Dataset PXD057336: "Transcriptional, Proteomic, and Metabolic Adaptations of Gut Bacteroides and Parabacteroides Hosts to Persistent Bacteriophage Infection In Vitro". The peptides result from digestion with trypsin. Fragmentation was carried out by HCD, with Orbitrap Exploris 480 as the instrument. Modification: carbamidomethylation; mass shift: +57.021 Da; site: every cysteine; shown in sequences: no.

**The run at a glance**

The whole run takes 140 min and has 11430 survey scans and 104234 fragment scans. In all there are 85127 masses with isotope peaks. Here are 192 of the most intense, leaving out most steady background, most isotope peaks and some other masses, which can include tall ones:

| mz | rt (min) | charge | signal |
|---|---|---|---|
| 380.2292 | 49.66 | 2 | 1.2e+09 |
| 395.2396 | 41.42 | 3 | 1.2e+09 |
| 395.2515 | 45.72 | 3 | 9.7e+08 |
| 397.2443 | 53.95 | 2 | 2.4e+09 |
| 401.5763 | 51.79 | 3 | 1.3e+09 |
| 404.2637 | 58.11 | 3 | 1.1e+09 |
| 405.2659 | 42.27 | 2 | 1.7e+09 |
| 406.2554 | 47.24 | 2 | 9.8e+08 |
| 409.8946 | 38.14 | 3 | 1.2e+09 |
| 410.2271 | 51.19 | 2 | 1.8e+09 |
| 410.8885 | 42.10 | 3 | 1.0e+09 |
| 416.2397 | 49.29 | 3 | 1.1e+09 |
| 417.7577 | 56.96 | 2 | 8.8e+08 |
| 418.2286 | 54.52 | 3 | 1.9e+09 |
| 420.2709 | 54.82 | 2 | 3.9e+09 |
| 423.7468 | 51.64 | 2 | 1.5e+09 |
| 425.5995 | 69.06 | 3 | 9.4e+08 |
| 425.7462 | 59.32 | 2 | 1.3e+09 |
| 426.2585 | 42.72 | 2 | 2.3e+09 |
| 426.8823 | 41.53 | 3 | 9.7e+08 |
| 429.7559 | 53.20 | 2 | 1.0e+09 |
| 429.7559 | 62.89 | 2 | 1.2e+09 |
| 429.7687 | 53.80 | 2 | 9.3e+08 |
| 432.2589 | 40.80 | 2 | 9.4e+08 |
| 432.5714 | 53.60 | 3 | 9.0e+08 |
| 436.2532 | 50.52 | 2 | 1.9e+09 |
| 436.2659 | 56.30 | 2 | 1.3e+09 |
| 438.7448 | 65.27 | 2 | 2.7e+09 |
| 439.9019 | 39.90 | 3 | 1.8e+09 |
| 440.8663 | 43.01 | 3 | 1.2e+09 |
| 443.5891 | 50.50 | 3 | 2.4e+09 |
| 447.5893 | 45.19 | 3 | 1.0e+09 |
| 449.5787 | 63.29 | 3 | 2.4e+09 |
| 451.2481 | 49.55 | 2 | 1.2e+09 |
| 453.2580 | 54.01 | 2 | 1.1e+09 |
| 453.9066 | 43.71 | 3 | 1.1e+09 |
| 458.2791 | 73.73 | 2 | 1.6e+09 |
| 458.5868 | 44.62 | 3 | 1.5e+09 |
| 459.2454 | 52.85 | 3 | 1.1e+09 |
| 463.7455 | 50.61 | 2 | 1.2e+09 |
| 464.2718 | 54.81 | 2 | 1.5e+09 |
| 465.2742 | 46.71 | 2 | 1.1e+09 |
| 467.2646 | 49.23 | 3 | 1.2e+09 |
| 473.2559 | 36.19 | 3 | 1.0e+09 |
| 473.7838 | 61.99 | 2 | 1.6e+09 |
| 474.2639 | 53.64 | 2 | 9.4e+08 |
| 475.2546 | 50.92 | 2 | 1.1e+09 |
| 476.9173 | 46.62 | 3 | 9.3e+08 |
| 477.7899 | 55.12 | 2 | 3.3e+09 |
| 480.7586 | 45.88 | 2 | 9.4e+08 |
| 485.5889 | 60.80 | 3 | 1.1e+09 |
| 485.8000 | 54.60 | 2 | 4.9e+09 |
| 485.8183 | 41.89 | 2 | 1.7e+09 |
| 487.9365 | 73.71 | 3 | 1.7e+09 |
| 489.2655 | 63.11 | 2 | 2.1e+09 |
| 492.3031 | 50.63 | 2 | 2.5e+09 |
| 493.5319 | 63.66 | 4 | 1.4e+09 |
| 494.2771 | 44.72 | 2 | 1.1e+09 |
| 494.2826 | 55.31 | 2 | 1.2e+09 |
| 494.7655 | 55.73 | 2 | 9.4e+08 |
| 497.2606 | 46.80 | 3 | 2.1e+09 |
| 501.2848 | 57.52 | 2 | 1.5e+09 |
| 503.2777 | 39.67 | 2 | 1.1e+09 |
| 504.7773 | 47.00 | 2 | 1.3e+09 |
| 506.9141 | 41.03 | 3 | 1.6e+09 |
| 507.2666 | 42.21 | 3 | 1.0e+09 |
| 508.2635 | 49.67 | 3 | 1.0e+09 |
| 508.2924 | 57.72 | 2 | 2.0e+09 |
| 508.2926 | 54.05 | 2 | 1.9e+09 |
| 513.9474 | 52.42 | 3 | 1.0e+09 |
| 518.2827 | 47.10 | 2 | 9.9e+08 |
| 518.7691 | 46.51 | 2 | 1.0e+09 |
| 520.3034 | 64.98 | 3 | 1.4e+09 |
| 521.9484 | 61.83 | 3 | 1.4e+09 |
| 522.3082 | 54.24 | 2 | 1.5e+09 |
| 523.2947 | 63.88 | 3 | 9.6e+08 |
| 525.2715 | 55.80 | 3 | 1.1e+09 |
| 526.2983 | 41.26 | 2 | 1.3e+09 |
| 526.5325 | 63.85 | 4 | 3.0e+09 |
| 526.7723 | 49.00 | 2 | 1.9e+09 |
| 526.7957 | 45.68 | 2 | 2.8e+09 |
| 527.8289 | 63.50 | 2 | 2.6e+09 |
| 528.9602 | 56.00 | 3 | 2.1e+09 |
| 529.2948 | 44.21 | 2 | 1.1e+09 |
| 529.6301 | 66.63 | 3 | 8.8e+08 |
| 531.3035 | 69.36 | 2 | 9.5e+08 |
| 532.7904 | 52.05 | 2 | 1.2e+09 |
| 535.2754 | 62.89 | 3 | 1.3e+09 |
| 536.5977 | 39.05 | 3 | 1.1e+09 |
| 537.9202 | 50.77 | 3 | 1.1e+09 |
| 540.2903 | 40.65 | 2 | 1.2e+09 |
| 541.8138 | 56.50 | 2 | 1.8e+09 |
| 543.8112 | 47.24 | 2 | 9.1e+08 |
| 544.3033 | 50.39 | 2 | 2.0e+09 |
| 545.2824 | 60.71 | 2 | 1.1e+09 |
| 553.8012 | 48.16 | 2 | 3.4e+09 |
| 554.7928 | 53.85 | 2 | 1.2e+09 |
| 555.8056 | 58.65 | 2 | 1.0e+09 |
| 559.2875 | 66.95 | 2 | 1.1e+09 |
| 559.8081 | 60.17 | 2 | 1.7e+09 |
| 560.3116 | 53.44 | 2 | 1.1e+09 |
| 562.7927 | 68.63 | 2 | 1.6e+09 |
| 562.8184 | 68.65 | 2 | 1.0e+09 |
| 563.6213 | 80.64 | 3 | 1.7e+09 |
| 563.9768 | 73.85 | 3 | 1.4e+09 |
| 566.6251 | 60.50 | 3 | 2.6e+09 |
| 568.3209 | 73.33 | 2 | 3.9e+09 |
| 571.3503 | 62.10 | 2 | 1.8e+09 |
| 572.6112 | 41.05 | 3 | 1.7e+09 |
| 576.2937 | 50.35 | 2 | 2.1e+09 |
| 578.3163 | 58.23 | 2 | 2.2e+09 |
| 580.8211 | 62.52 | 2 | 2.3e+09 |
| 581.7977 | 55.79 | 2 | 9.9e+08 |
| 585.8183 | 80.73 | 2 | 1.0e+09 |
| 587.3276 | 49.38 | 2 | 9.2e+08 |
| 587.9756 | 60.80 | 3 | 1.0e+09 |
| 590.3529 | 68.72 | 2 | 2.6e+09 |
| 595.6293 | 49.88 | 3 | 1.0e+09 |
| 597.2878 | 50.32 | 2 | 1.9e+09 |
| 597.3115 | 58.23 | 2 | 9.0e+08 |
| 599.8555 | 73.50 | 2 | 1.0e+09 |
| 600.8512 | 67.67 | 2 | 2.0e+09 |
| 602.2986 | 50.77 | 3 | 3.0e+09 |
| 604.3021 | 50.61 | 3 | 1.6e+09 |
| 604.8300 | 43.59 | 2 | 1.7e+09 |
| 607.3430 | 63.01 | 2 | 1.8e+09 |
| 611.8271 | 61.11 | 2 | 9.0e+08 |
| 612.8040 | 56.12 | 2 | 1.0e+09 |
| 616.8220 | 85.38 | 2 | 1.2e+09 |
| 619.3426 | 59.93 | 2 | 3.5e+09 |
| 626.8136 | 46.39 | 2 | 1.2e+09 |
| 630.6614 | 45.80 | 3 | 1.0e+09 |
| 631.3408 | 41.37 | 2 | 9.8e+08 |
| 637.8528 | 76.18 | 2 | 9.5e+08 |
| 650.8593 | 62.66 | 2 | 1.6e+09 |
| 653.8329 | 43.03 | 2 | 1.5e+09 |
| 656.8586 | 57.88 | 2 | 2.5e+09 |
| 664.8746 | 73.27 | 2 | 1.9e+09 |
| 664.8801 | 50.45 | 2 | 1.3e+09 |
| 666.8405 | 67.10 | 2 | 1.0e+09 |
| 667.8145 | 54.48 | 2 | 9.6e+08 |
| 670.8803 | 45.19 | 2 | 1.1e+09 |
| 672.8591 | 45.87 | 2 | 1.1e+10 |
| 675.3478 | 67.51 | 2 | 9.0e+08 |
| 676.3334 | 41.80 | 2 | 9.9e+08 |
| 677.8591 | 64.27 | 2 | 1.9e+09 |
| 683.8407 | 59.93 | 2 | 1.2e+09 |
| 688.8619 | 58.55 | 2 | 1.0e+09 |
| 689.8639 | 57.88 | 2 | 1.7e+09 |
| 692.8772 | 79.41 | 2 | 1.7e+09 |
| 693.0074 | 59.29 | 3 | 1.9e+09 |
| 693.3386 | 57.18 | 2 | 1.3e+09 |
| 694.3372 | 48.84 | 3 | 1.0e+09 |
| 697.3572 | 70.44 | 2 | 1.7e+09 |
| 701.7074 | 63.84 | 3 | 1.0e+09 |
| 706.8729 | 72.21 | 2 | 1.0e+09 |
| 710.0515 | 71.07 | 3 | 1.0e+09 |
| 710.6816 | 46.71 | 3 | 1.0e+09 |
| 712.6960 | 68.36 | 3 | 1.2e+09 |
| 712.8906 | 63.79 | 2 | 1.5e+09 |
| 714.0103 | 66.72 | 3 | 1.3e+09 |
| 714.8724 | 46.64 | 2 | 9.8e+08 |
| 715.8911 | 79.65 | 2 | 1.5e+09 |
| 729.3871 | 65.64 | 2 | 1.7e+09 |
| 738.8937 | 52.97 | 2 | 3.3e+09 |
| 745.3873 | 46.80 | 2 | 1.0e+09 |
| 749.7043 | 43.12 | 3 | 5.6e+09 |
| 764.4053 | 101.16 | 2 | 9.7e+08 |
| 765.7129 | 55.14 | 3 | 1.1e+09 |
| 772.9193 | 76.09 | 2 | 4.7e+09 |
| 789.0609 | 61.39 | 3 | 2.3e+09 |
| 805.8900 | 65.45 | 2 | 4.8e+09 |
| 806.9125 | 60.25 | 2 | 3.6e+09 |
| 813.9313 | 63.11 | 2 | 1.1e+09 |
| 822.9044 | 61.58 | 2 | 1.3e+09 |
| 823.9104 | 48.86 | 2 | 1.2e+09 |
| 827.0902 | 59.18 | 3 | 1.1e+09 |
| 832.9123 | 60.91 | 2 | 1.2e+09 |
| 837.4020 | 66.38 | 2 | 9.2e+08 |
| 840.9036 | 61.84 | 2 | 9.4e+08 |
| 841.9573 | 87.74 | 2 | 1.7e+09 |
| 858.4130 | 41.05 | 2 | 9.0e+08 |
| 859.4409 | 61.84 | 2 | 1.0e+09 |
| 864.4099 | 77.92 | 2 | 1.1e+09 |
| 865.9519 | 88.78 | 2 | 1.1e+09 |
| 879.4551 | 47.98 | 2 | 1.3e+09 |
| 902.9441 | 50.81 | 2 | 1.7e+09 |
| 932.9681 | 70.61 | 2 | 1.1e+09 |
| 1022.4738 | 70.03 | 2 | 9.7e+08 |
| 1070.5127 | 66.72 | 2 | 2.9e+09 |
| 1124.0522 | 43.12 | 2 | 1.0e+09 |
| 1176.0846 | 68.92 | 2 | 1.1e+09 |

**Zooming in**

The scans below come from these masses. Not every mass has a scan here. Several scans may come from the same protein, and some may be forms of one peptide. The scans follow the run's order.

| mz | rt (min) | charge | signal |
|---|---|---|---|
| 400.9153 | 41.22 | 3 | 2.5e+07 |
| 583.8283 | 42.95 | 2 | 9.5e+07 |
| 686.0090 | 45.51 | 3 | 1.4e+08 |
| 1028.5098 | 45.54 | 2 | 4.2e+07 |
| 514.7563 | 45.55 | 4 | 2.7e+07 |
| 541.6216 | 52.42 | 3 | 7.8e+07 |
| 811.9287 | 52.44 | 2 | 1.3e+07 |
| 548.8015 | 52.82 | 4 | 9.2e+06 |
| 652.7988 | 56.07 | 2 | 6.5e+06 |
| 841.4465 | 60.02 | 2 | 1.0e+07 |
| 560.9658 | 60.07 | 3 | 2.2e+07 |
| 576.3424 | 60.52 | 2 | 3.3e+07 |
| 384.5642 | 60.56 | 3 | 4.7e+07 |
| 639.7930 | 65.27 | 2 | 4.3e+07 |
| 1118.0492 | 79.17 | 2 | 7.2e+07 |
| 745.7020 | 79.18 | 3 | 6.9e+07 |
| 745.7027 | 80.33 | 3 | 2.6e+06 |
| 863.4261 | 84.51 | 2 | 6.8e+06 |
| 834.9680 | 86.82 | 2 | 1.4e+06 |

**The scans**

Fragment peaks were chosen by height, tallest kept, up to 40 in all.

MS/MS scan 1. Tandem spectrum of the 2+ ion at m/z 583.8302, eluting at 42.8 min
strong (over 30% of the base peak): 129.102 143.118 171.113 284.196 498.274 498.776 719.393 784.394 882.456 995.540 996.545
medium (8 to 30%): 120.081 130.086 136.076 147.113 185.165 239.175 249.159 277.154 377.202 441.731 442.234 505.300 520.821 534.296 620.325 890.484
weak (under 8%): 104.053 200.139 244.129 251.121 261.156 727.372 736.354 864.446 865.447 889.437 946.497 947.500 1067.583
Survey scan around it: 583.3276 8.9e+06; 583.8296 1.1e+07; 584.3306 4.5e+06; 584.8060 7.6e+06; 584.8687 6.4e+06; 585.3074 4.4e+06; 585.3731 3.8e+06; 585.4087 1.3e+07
Ions assigned:
* 147.113 = y1
* 261.156 = y2
* 727.372 = y6
* 784.394 = y7
* 442.234 = y8^2+
* 996.545 = y9
* 498.776 = y9^2+
* 1067.583 = y10
* 534.296 = y10^2+
* 171.113 = b2
* 284.196 = b3
* 129.102 = y1-18
* 130.086 = y1-17
* 244.129 = y2-17
* 865.447 = y8-18
* 143.118 = a2
Peptide candidates:
* VALVGSHLENK, 99%
Protein: Uridine phosphorylase (HMPREF2531_04254, A0A139KWV5, Bacteroides intestinalis)
Likely also present: GIIYVDKTEK, 2+, precursor 583.33. Ions: y3 377.202, y4 505.300, y5 620.325, y6 719.393, y7 882.456, y8 995.540

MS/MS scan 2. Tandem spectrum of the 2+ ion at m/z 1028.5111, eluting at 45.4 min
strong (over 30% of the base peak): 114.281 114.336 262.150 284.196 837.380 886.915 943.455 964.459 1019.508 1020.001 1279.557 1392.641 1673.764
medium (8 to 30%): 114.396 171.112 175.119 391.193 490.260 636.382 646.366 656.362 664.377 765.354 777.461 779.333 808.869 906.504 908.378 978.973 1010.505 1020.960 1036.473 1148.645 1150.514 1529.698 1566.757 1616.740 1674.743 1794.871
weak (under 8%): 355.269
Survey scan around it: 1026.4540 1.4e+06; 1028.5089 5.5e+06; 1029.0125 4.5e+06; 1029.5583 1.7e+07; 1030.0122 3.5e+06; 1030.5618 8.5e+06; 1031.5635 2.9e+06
Against scan 1, this peptide measures about 889.36 Da heavier. The peaks in common include that scan's b2 and b3. Moved by the same mass, divided by the ion's charge: that scan's y1 to 1036.473 (y8 here), y2 to 1150.514 (y9 here), y6 to 1616.740 (y13 here), y7 to 1673.764 (y14 here), y8^2+ to 886.915 (y15^2+ here).
Ions assigned:
* 175.119 = y1
* 262.150 = y2
* 391.193 = y3
* 490.260 = y4
* 779.333 = y6
* 908.378 = y7
* 1036.473 = y8
* 1150.514 = y9
* 1279.557 = y10
* 1392.641 = y11
* 1529.698 = y12
* 765.354 = y12^2+
* 1616.740 = y13
* 808.869 = y13^2+
* 1673.764 = y14
* 837.380 = y14^2+
* 886.915 = y15^2+
* 943.455 = y16^2+
* 978.973 = y17^2+
* 171.112 = b2
* 284.196 = b3
* 664.377 = b7
* 777.461 = b8
* 906.504 = b9
* 1148.645 = b11
* 1566.757 = b14
* 1794.871 = b16
* 646.366 = b7-18
* 636.382 = a7
* 1019.508 = precursor-18^2+
* 1020.001 = precursor-17^2+
Peptide candidates:
* VALVGSHLENKECEVESR, 99%
Protein: Uridine phosphorylase (HMPREF2531_04254, A0A139KWV5, Bacteroides intestinalis)

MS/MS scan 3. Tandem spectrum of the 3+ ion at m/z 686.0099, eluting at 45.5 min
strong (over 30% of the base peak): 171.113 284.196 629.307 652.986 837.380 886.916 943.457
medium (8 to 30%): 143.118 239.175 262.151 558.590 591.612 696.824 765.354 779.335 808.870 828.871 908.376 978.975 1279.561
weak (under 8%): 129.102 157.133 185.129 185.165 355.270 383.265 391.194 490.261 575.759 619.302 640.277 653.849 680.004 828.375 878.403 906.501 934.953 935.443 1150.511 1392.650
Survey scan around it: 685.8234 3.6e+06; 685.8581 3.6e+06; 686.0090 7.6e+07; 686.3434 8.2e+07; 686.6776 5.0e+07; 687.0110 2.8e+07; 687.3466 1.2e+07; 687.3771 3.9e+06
The same neutral mass as scan 2, at another charge and at about the same time. The peaks in common include scan 2's y10, y11, y12^2+, y13^2+, y14^2+, y15^2+, y16^2+ and y17^2+.
Ions assigned:
* 262.151 = y2
* 391.194 = y3
* 490.261 = y4
* 619.302 = y5
* 779.335 = y6
* 908.376 = y7
* 1150.511 = y9
* 575.759 = y9^2+
* 1279.561 = y10
* 640.277 = y10^2+
* 1392.650 = y11
* 696.824 = y11^2+
* 765.354 = y12^2+
* 808.870 = y13^2+
* 837.380 = y14^2+
* 886.916 = y15^2+
* 591.612 = y15^3+
* 943.457 = y16^2+
* 629.307 = y16^3+
* 978.975 = y17^2+
* 652.986 = y17^3+
* 171.113 = b2
* 284.196 = b3
* 383.265 = b4
* 906.501 = b9
* 828.375 = y14-18^2+
* 828.871 = y14-17^2+
* 878.403 = y15-17^2+
* 143.118 = a2
* 355.270 = a4
* 680.004 = precursor-18^3+
* 157.133 = int AL-28
* 185.129 = int AL
Peptide candidates:
* VALVGSHLENKECEVESR, 99%
Protein: Uridine phosphorylase (HMPREF2531_04254, A0A139KWV5, Bacteroides intestinalis)

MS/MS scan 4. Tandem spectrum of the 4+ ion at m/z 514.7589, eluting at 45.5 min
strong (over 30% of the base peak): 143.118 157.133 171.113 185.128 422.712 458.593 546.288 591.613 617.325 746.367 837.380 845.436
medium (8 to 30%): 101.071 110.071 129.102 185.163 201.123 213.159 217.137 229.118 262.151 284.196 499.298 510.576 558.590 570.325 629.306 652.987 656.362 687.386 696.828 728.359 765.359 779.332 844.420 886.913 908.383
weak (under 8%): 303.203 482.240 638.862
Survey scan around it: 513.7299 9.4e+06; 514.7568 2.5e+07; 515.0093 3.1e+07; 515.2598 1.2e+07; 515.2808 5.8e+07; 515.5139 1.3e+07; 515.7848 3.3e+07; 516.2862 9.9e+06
Same neutral mass as scan 2, at another charge and at about the same time. Shared peaks include scan 2's b2, b3, y2, y6, y7, y12^2+, y14^2+ and y15^2+.
Ions assigned:
* 262.151 = y2
* 779.332 = y6
* 908.383 = y7
* 696.828 = y11^2+
* 765.359 = y12^2+
* 510.576 = y12^3+
* 837.380 = y14^2+
* 558.590 = y14^3+
* 886.913 = y15^2+
* 591.613 = y15^3+
* 629.306 = y16^3+
* 652.987 = y17^3+
* 171.113 = b2
* 284.196 = b3
* 143.118 = a2
* 110.071 = H immonium
Peptide candidates:
* VALVGSHLENKECEVESR, 99%
Protein: Uridine phosphorylase (HMPREF2531_04254, A0A139KWV5, Bacteroides intestinalis)
Likely also present: ALVEAGADGVK, 2+, precursor 515.28. Ions: b2 185.128, y3 303.203, y6 546.288, y7 617.325, y8 746.367, y9 845.436

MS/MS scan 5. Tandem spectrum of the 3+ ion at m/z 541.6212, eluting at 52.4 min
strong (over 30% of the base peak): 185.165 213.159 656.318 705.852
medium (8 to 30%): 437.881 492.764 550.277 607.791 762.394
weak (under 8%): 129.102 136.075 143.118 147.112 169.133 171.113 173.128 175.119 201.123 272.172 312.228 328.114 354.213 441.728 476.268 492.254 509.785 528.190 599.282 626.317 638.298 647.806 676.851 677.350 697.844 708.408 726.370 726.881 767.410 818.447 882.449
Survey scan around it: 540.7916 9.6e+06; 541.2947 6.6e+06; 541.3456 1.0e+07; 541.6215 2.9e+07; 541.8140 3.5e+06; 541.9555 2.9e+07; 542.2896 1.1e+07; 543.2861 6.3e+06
Ions assigned:
* 175.119 = y1
* 272.172 = y2
* 492.764 = y8^2+
* 550.277 = y9^2+
* 607.791 = y10^2+
* 656.318 = y11^2+
* 437.881 = y11^3+
* 705.852 = y12^2+
* 762.394 = y13^2+
* 213.159 = b2
* 312.228 = b3
* 767.410 = y6-17
* 599.282 = y10-17^2+
* 647.806 = y11-17^2+
* 185.165 = a2
* 328.114 = int PDD
* 528.190 = int PDDAE
Peptide candidates:
* VIVPDDAEIERNPR, 99%
Protein: Ribosomal RNA small subunit methyltransferase H (rsmH, A0AAQ0LSP4, Bacteroides intestinalis)

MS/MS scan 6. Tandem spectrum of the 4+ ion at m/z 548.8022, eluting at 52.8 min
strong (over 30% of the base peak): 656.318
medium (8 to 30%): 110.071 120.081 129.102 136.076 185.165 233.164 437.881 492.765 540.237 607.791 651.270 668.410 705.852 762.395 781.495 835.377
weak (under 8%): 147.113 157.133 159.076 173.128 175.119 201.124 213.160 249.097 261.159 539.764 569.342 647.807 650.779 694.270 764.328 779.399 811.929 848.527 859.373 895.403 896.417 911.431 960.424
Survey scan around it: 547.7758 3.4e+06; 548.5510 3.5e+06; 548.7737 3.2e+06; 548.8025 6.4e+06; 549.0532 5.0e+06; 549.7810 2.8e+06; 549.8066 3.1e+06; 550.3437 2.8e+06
Ions assigned:
* 175.119 = y1
* 492.765 = y8^2+
* 607.791 = y10^2+
* 656.318 = y11^2+
* 437.881 = y11^3+
* 705.852 = y12^2+
* 762.395 = y13^2+
* 811.929 = y14^2+
* 213.160 = b2
* 569.342 = b5
* 668.410 = b6
* 781.495 = b7
* 647.807 = y11-17^2+
* 185.165 = a2
Peptide candidates:
* LVNNKVIVPDDAEIERNPR picked at isotope +1, 90%
Protein: Ribosomal RNA small subunit methyltransferase H (rsmH, A0AAQ0LSP4, Bacteroides intestinalis)

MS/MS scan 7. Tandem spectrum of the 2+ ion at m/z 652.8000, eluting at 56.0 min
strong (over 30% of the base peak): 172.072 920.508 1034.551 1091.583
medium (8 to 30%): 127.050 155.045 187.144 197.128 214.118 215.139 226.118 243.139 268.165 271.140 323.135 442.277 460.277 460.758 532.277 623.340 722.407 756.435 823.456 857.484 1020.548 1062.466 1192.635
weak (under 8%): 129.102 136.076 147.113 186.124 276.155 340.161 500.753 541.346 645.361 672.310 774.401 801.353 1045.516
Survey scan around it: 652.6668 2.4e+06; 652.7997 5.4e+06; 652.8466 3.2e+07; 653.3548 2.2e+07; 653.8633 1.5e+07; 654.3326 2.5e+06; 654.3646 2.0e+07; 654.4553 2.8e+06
Ions assigned:
* 672.310 = y5
* 801.353 = y6
* 1062.466 = y8
* 215.139 = a2
* 136.076 = Y immonium
Peptide candidates:
* IENFEYNGYR, 90%
Protein: Uridine phosphorylase (HMPREF2531_04254, A0A139KWV5, Bacteroides intestinalis)
Likely also present: GNVNPTVYAIEK, 2+, precursor 652.85. Ions: y1 147.113, b2 172.072, b3 271.140, y2 276.155, y4 460.277, y5 623.340, y6 722.407, y7 823.456, y8 920.508, y9 1034.551

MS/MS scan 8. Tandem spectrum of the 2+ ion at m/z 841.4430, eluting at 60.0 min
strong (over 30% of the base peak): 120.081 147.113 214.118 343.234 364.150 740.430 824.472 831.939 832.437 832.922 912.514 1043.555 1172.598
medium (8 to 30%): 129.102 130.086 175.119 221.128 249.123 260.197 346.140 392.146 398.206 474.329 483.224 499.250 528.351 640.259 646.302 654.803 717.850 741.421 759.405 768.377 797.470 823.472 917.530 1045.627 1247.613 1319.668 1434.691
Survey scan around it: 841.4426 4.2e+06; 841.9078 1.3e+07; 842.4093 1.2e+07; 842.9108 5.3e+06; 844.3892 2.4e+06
Ions assigned:
* 147.113 = y1
* 260.197 = y2
* 474.329 = y4
* 917.530 = y8
* 1045.627 = y9
* 654.803 = b12^2+
* 129.102 = y1-18
* 130.086 = y1-17
* 831.939 = precursor-18^2+
* 832.437 = precursor-17^2+
Peptide candidates:
* EANTGYKNTIDTLIK picked at isotope +1, 85%
* EAN(deam)TGYKNTIDTLIK, 5%
The extra dalton could be deamidation or an isotope peak.
Protein: Uridine phosphorylase (HMPREF2531_04254, A0A139KWV5, Bacteroides intestinalis)

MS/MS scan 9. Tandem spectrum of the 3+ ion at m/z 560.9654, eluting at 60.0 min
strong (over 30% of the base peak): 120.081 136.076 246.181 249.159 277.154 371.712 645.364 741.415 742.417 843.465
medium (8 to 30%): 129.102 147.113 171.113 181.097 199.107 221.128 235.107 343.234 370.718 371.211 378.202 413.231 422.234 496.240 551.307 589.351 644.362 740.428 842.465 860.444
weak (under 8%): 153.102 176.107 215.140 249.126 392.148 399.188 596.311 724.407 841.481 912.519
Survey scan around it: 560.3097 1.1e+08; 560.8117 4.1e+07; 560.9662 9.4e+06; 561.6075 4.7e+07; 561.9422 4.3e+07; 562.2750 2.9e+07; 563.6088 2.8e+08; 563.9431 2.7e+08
Ions assigned:
* 147.113 = y1
* 589.351 = y5
* 129.102 = y1-18
* 136.076 = Y immonium
Peptide candidates:
* EANTGYKNTIDTLIK, 60%
Protein: Uridine phosphorylase (HMPREF2531_04254, A0A139KWV5, Bacteroides intestinalis), if the peptide is right
Likely also present: YLTPPSVDVK, 2+, precursor 559.81. Ions: y2 246.181, b2 277.154, b3 378.202, y6 644.362, y7 741.415, y8 842.465

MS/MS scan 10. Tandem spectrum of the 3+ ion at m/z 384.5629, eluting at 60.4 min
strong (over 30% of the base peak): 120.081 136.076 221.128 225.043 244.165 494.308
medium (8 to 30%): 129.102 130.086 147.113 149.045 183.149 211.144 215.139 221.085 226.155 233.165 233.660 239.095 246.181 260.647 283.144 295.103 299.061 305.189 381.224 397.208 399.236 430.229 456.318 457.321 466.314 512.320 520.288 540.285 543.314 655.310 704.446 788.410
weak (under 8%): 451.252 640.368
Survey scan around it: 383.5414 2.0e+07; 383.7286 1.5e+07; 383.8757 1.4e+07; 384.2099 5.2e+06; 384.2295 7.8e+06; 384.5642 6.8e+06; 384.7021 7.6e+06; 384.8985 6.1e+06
Ions assigned:
* 147.113 = y1
* 244.165 = y2
* 430.229 = y4
* 543.314 = y5
* 640.368 = y6
* 399.236 = b3
* 512.320 = b4
* 305.189 = b5^2+
* 129.102 = y1-18
* 130.086 = y1-17
* 226.155 = y2-18
* 381.224 = b3-18
* 494.308 = b4-18
* 704.446 = b6-18
* 215.139 = a2
* 397.208 = int PLAD
Peptide candidates:
* ELRIPLADPK, 99%
Protein: Uridine phosphorylase (HMPREF2531_04254, A0A139KWV5, Bacteroides intestinalis)

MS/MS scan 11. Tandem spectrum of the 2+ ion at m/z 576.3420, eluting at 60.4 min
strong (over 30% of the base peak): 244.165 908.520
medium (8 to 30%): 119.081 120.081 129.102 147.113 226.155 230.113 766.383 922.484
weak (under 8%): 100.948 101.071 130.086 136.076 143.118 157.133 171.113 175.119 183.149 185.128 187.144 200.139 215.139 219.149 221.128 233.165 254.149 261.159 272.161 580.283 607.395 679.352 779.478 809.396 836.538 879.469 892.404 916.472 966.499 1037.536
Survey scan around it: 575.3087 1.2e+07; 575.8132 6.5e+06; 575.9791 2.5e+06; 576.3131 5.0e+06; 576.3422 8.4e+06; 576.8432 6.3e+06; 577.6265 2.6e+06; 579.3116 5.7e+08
Ions assigned:
* 147.113 = y1
* 244.165 = y2
* 272.161 = y5^2+
* 908.520 = b8
* 129.102 = y1-18
* 130.086 = y1-17
* 226.155 = y2-18
* 215.139 = a2
* 157.133 = int LA-28
* 185.128 = int LA
Peptide candidates:
* ELRIPLADPK, 90%
Protein: Uridine phosphorylase (HMPREF2531_04254, A0A139KWV5, Bacteroides intestinalis)

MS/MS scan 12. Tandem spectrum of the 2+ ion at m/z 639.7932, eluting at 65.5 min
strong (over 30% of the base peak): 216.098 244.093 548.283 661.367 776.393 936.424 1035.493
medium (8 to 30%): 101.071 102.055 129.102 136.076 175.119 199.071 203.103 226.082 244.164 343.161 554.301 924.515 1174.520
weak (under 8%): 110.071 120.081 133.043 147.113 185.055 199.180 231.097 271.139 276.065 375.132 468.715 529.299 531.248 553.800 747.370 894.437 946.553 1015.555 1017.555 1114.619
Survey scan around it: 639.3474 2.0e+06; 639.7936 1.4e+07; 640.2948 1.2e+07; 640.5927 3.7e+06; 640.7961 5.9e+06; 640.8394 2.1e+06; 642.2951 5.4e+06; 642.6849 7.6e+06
Ions assigned:
* 175.119 = y1
* 548.283 = y4
* 661.367 = y5
* 776.393 = y6
* 936.424 = y7
* 468.715 = y7^2+
* 1035.493 = y8
* 244.093 = b2
* 343.161 = b3
* 226.082 = b2-18
* 216.098 = a2
* 276.065 = int CD
* 375.132 = int VCD
* 102.055 = E immonium
* 120.081 = F immonium
* 133.043 = C(cam) immonium
Peptide candidates:
* NEVCDLPFER, 99%
Protein: Uridine phosphorylase (HMPREF2531_04254, A0A139KWV5, Bacteroides intestinalis)

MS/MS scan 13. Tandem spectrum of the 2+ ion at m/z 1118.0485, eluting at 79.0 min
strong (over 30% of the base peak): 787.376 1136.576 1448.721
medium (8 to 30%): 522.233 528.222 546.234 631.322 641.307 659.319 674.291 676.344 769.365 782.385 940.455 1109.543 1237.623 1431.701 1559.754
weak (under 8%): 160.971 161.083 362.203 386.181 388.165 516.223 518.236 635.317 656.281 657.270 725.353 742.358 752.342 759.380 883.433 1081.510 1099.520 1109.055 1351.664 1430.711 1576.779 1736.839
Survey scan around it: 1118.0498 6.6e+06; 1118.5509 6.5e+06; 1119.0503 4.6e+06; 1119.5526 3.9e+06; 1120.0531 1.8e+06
Ions assigned:
* 362.203 = y3
* 522.233 = y4
* 635.317 = y5
* 782.385 = y6
* 883.433 = y7
* 940.455 = y8
* 1136.576 = y10
* 1237.623 = y11
* 1351.664 = y12
* 1448.721 = y13
* 1576.779 = y14
* 546.234 = b6
* 659.319 = b7
* 787.376 = b8
* 1099.520 = b11
* 1430.711 = y13-18
* 1431.701 = y13-17
* 1559.754 = y14-17
* 528.222 = b6-18
* 641.307 = b7-18
* 769.365 = b8-18
* 1081.510 = b11-18
* 518.236 = a6
* 631.322 = a7
* 759.380 = a8
* 1109.543 = precursor-17^2+
* 388.165 = int CGGL
Peptide candidates:
* IGTCGGLQPNTPVGTFICSQK, 99%
Protein: Uridine phosphorylase (HMPREF2531_04254, A0A139KWV5, Bacteroides intestinalis)

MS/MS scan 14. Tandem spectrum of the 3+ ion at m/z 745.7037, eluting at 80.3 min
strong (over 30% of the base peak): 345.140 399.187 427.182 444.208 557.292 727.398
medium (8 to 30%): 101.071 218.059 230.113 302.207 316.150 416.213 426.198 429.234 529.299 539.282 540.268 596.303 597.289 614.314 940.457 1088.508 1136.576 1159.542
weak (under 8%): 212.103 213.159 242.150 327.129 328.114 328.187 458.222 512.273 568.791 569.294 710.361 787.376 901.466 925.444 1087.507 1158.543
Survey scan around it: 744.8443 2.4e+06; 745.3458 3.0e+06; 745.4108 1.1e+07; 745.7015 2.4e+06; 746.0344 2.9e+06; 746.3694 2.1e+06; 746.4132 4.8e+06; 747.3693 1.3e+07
Same neutral mass as scan 13, in a different charge state. Shared peaks include scan 13's b8, y8 and y10.
Ions assigned:
* 940.457 = y8
* 1136.576 = y10
* 568.791 = y10^2+
* 787.376 = b8
* 101.071 = Q immonium
* 569.294 = y10^2+ M+1
Peptide candidates:
* IGTCGGLQPNTPVGTFICSQK, 60%
Protein: Uridine phosphorylase (HMPREF2531_04254, A0A139KWV5, Bacteroides intestinalis), if the peptide is right

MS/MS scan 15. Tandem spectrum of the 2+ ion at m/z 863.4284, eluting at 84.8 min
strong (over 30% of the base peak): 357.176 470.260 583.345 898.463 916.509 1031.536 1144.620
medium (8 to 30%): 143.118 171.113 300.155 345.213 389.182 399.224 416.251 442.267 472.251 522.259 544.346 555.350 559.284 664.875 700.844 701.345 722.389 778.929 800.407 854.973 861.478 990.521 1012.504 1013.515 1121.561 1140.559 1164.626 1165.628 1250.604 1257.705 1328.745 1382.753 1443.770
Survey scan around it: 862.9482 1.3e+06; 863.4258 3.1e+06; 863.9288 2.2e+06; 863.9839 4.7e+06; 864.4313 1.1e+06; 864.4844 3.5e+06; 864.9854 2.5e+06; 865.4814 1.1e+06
Ions assigned:
* 861.478 = y9
* 990.521 = y10
* 1121.561 = y11
* 1250.604 = y12
Peptide candidates:
* ITNFEMESSALAGLSR, 90%
Protein: Uridine phosphorylase (HMPREF2531_04254, A0A139KWV5, Bacteroides intestinalis)
Likely also present: GIIDAILDGSIDKAPTK, 2+, precursor 863.98. Ions: b2 171.113, y3 345.213, b4 399.224, y4 416.251, b5 470.260, y5 544.346, b6 583.345, y9 916.509, y10 1031.536, y11 1144.620, y12 1257.705, y13 1328.745, b14 1382.753, y14 1443.770

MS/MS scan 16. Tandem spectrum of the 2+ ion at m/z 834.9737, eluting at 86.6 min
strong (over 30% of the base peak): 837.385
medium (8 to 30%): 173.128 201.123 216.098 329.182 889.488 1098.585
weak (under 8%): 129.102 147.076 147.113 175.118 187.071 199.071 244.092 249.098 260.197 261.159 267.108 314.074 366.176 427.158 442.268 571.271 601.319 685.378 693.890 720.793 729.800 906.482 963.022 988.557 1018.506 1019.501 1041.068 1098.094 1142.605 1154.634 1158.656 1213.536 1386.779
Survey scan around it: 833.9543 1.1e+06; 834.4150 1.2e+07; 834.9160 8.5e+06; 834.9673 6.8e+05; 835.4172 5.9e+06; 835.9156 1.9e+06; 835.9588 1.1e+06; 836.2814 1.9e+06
Ions assigned: no ion series assigned
Peptide candidates: no peptide assigned

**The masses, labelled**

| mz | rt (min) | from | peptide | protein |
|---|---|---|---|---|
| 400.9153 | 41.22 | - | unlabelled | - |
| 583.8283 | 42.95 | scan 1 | VALVGSHLENK | Uridine phosphorylase (A0A139KWV5) |
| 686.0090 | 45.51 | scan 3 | VALVGSHLENKECEVESR | Uridine phosphorylase (A0A139KWV5) |
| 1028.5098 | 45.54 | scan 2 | VALVGSHLENKECEVESR | Uridine phosphorylase (A0A139KWV5) |
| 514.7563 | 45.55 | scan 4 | VALVGSHLENKECEVESR | Uridine phosphorylase (A0A139KWV5) |
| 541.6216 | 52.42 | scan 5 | VIVPDDAEIERNPR | rsmH |
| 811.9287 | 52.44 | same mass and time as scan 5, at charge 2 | VIVPDDAEIERNPR | rsmH |
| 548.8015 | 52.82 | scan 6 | LVNNKVIVPDDAEIERNPR picked at isotope +1 | rsmH |
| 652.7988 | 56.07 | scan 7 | IENFEYNGYR | Uridine phosphorylase (A0A139KWV5) |
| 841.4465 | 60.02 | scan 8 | EANTGYKNTIDTLIK picked at isotope +1 | Uridine phosphorylase (A0A139KWV5) |
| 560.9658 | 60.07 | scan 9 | EANTGYKNTIDTLIK (uncertain) | Uridine phosphorylase (A0A139KWV5), if the peptide is right |
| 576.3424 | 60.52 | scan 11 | ELRIPLADPK | Uridine phosphorylase (A0A139KWV5) |
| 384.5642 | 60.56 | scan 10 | ELRIPLADPK | Uridine phosphorylase (A0A139KWV5) |
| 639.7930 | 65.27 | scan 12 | NEVCDLPFER | Uridine phosphorylase (A0A139KWV5) |
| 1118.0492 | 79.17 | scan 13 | IGTCGGLQPNTPVGTFICSQK | Uridine phosphorylase (A0A139KWV5) |
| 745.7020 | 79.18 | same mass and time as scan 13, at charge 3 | IGTCGGLQPNTPVGTFICSQK | Uridine phosphorylase (A0A139KWV5) |
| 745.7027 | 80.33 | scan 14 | IGTCGGLQPNTPVGTFICSQK (uncertain) | Uridine phosphorylase (A0A139KWV5), if the peptide is right |
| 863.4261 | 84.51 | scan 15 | ITNFEMESSALAGLSR | Uridine phosphorylase (A0A139KWV5) |
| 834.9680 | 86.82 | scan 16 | unlabelled | - |

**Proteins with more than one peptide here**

- Scans 1, 2, 3, 4, 7, 8, 10, 11, 12, 13 and 15: 8 peptides of Uridine phosphorylase (HMPREF2531_04254, A0A139KWV5, Bacteroides intestinalis). These scans cover residues 62-79, 137-157, 172-181, 234-243, 248-273 and 293-307 of its 313 residues. Scans 9 and 14 may belong here too.
- Scans 5 and 6: 2 peptides of Ribosomal RNA small subunit methyltransferase H (rsmH, A0AAQ0LSP4, Bacteroides intestinalis). These scans cover residues 274-292 of its 304 residues.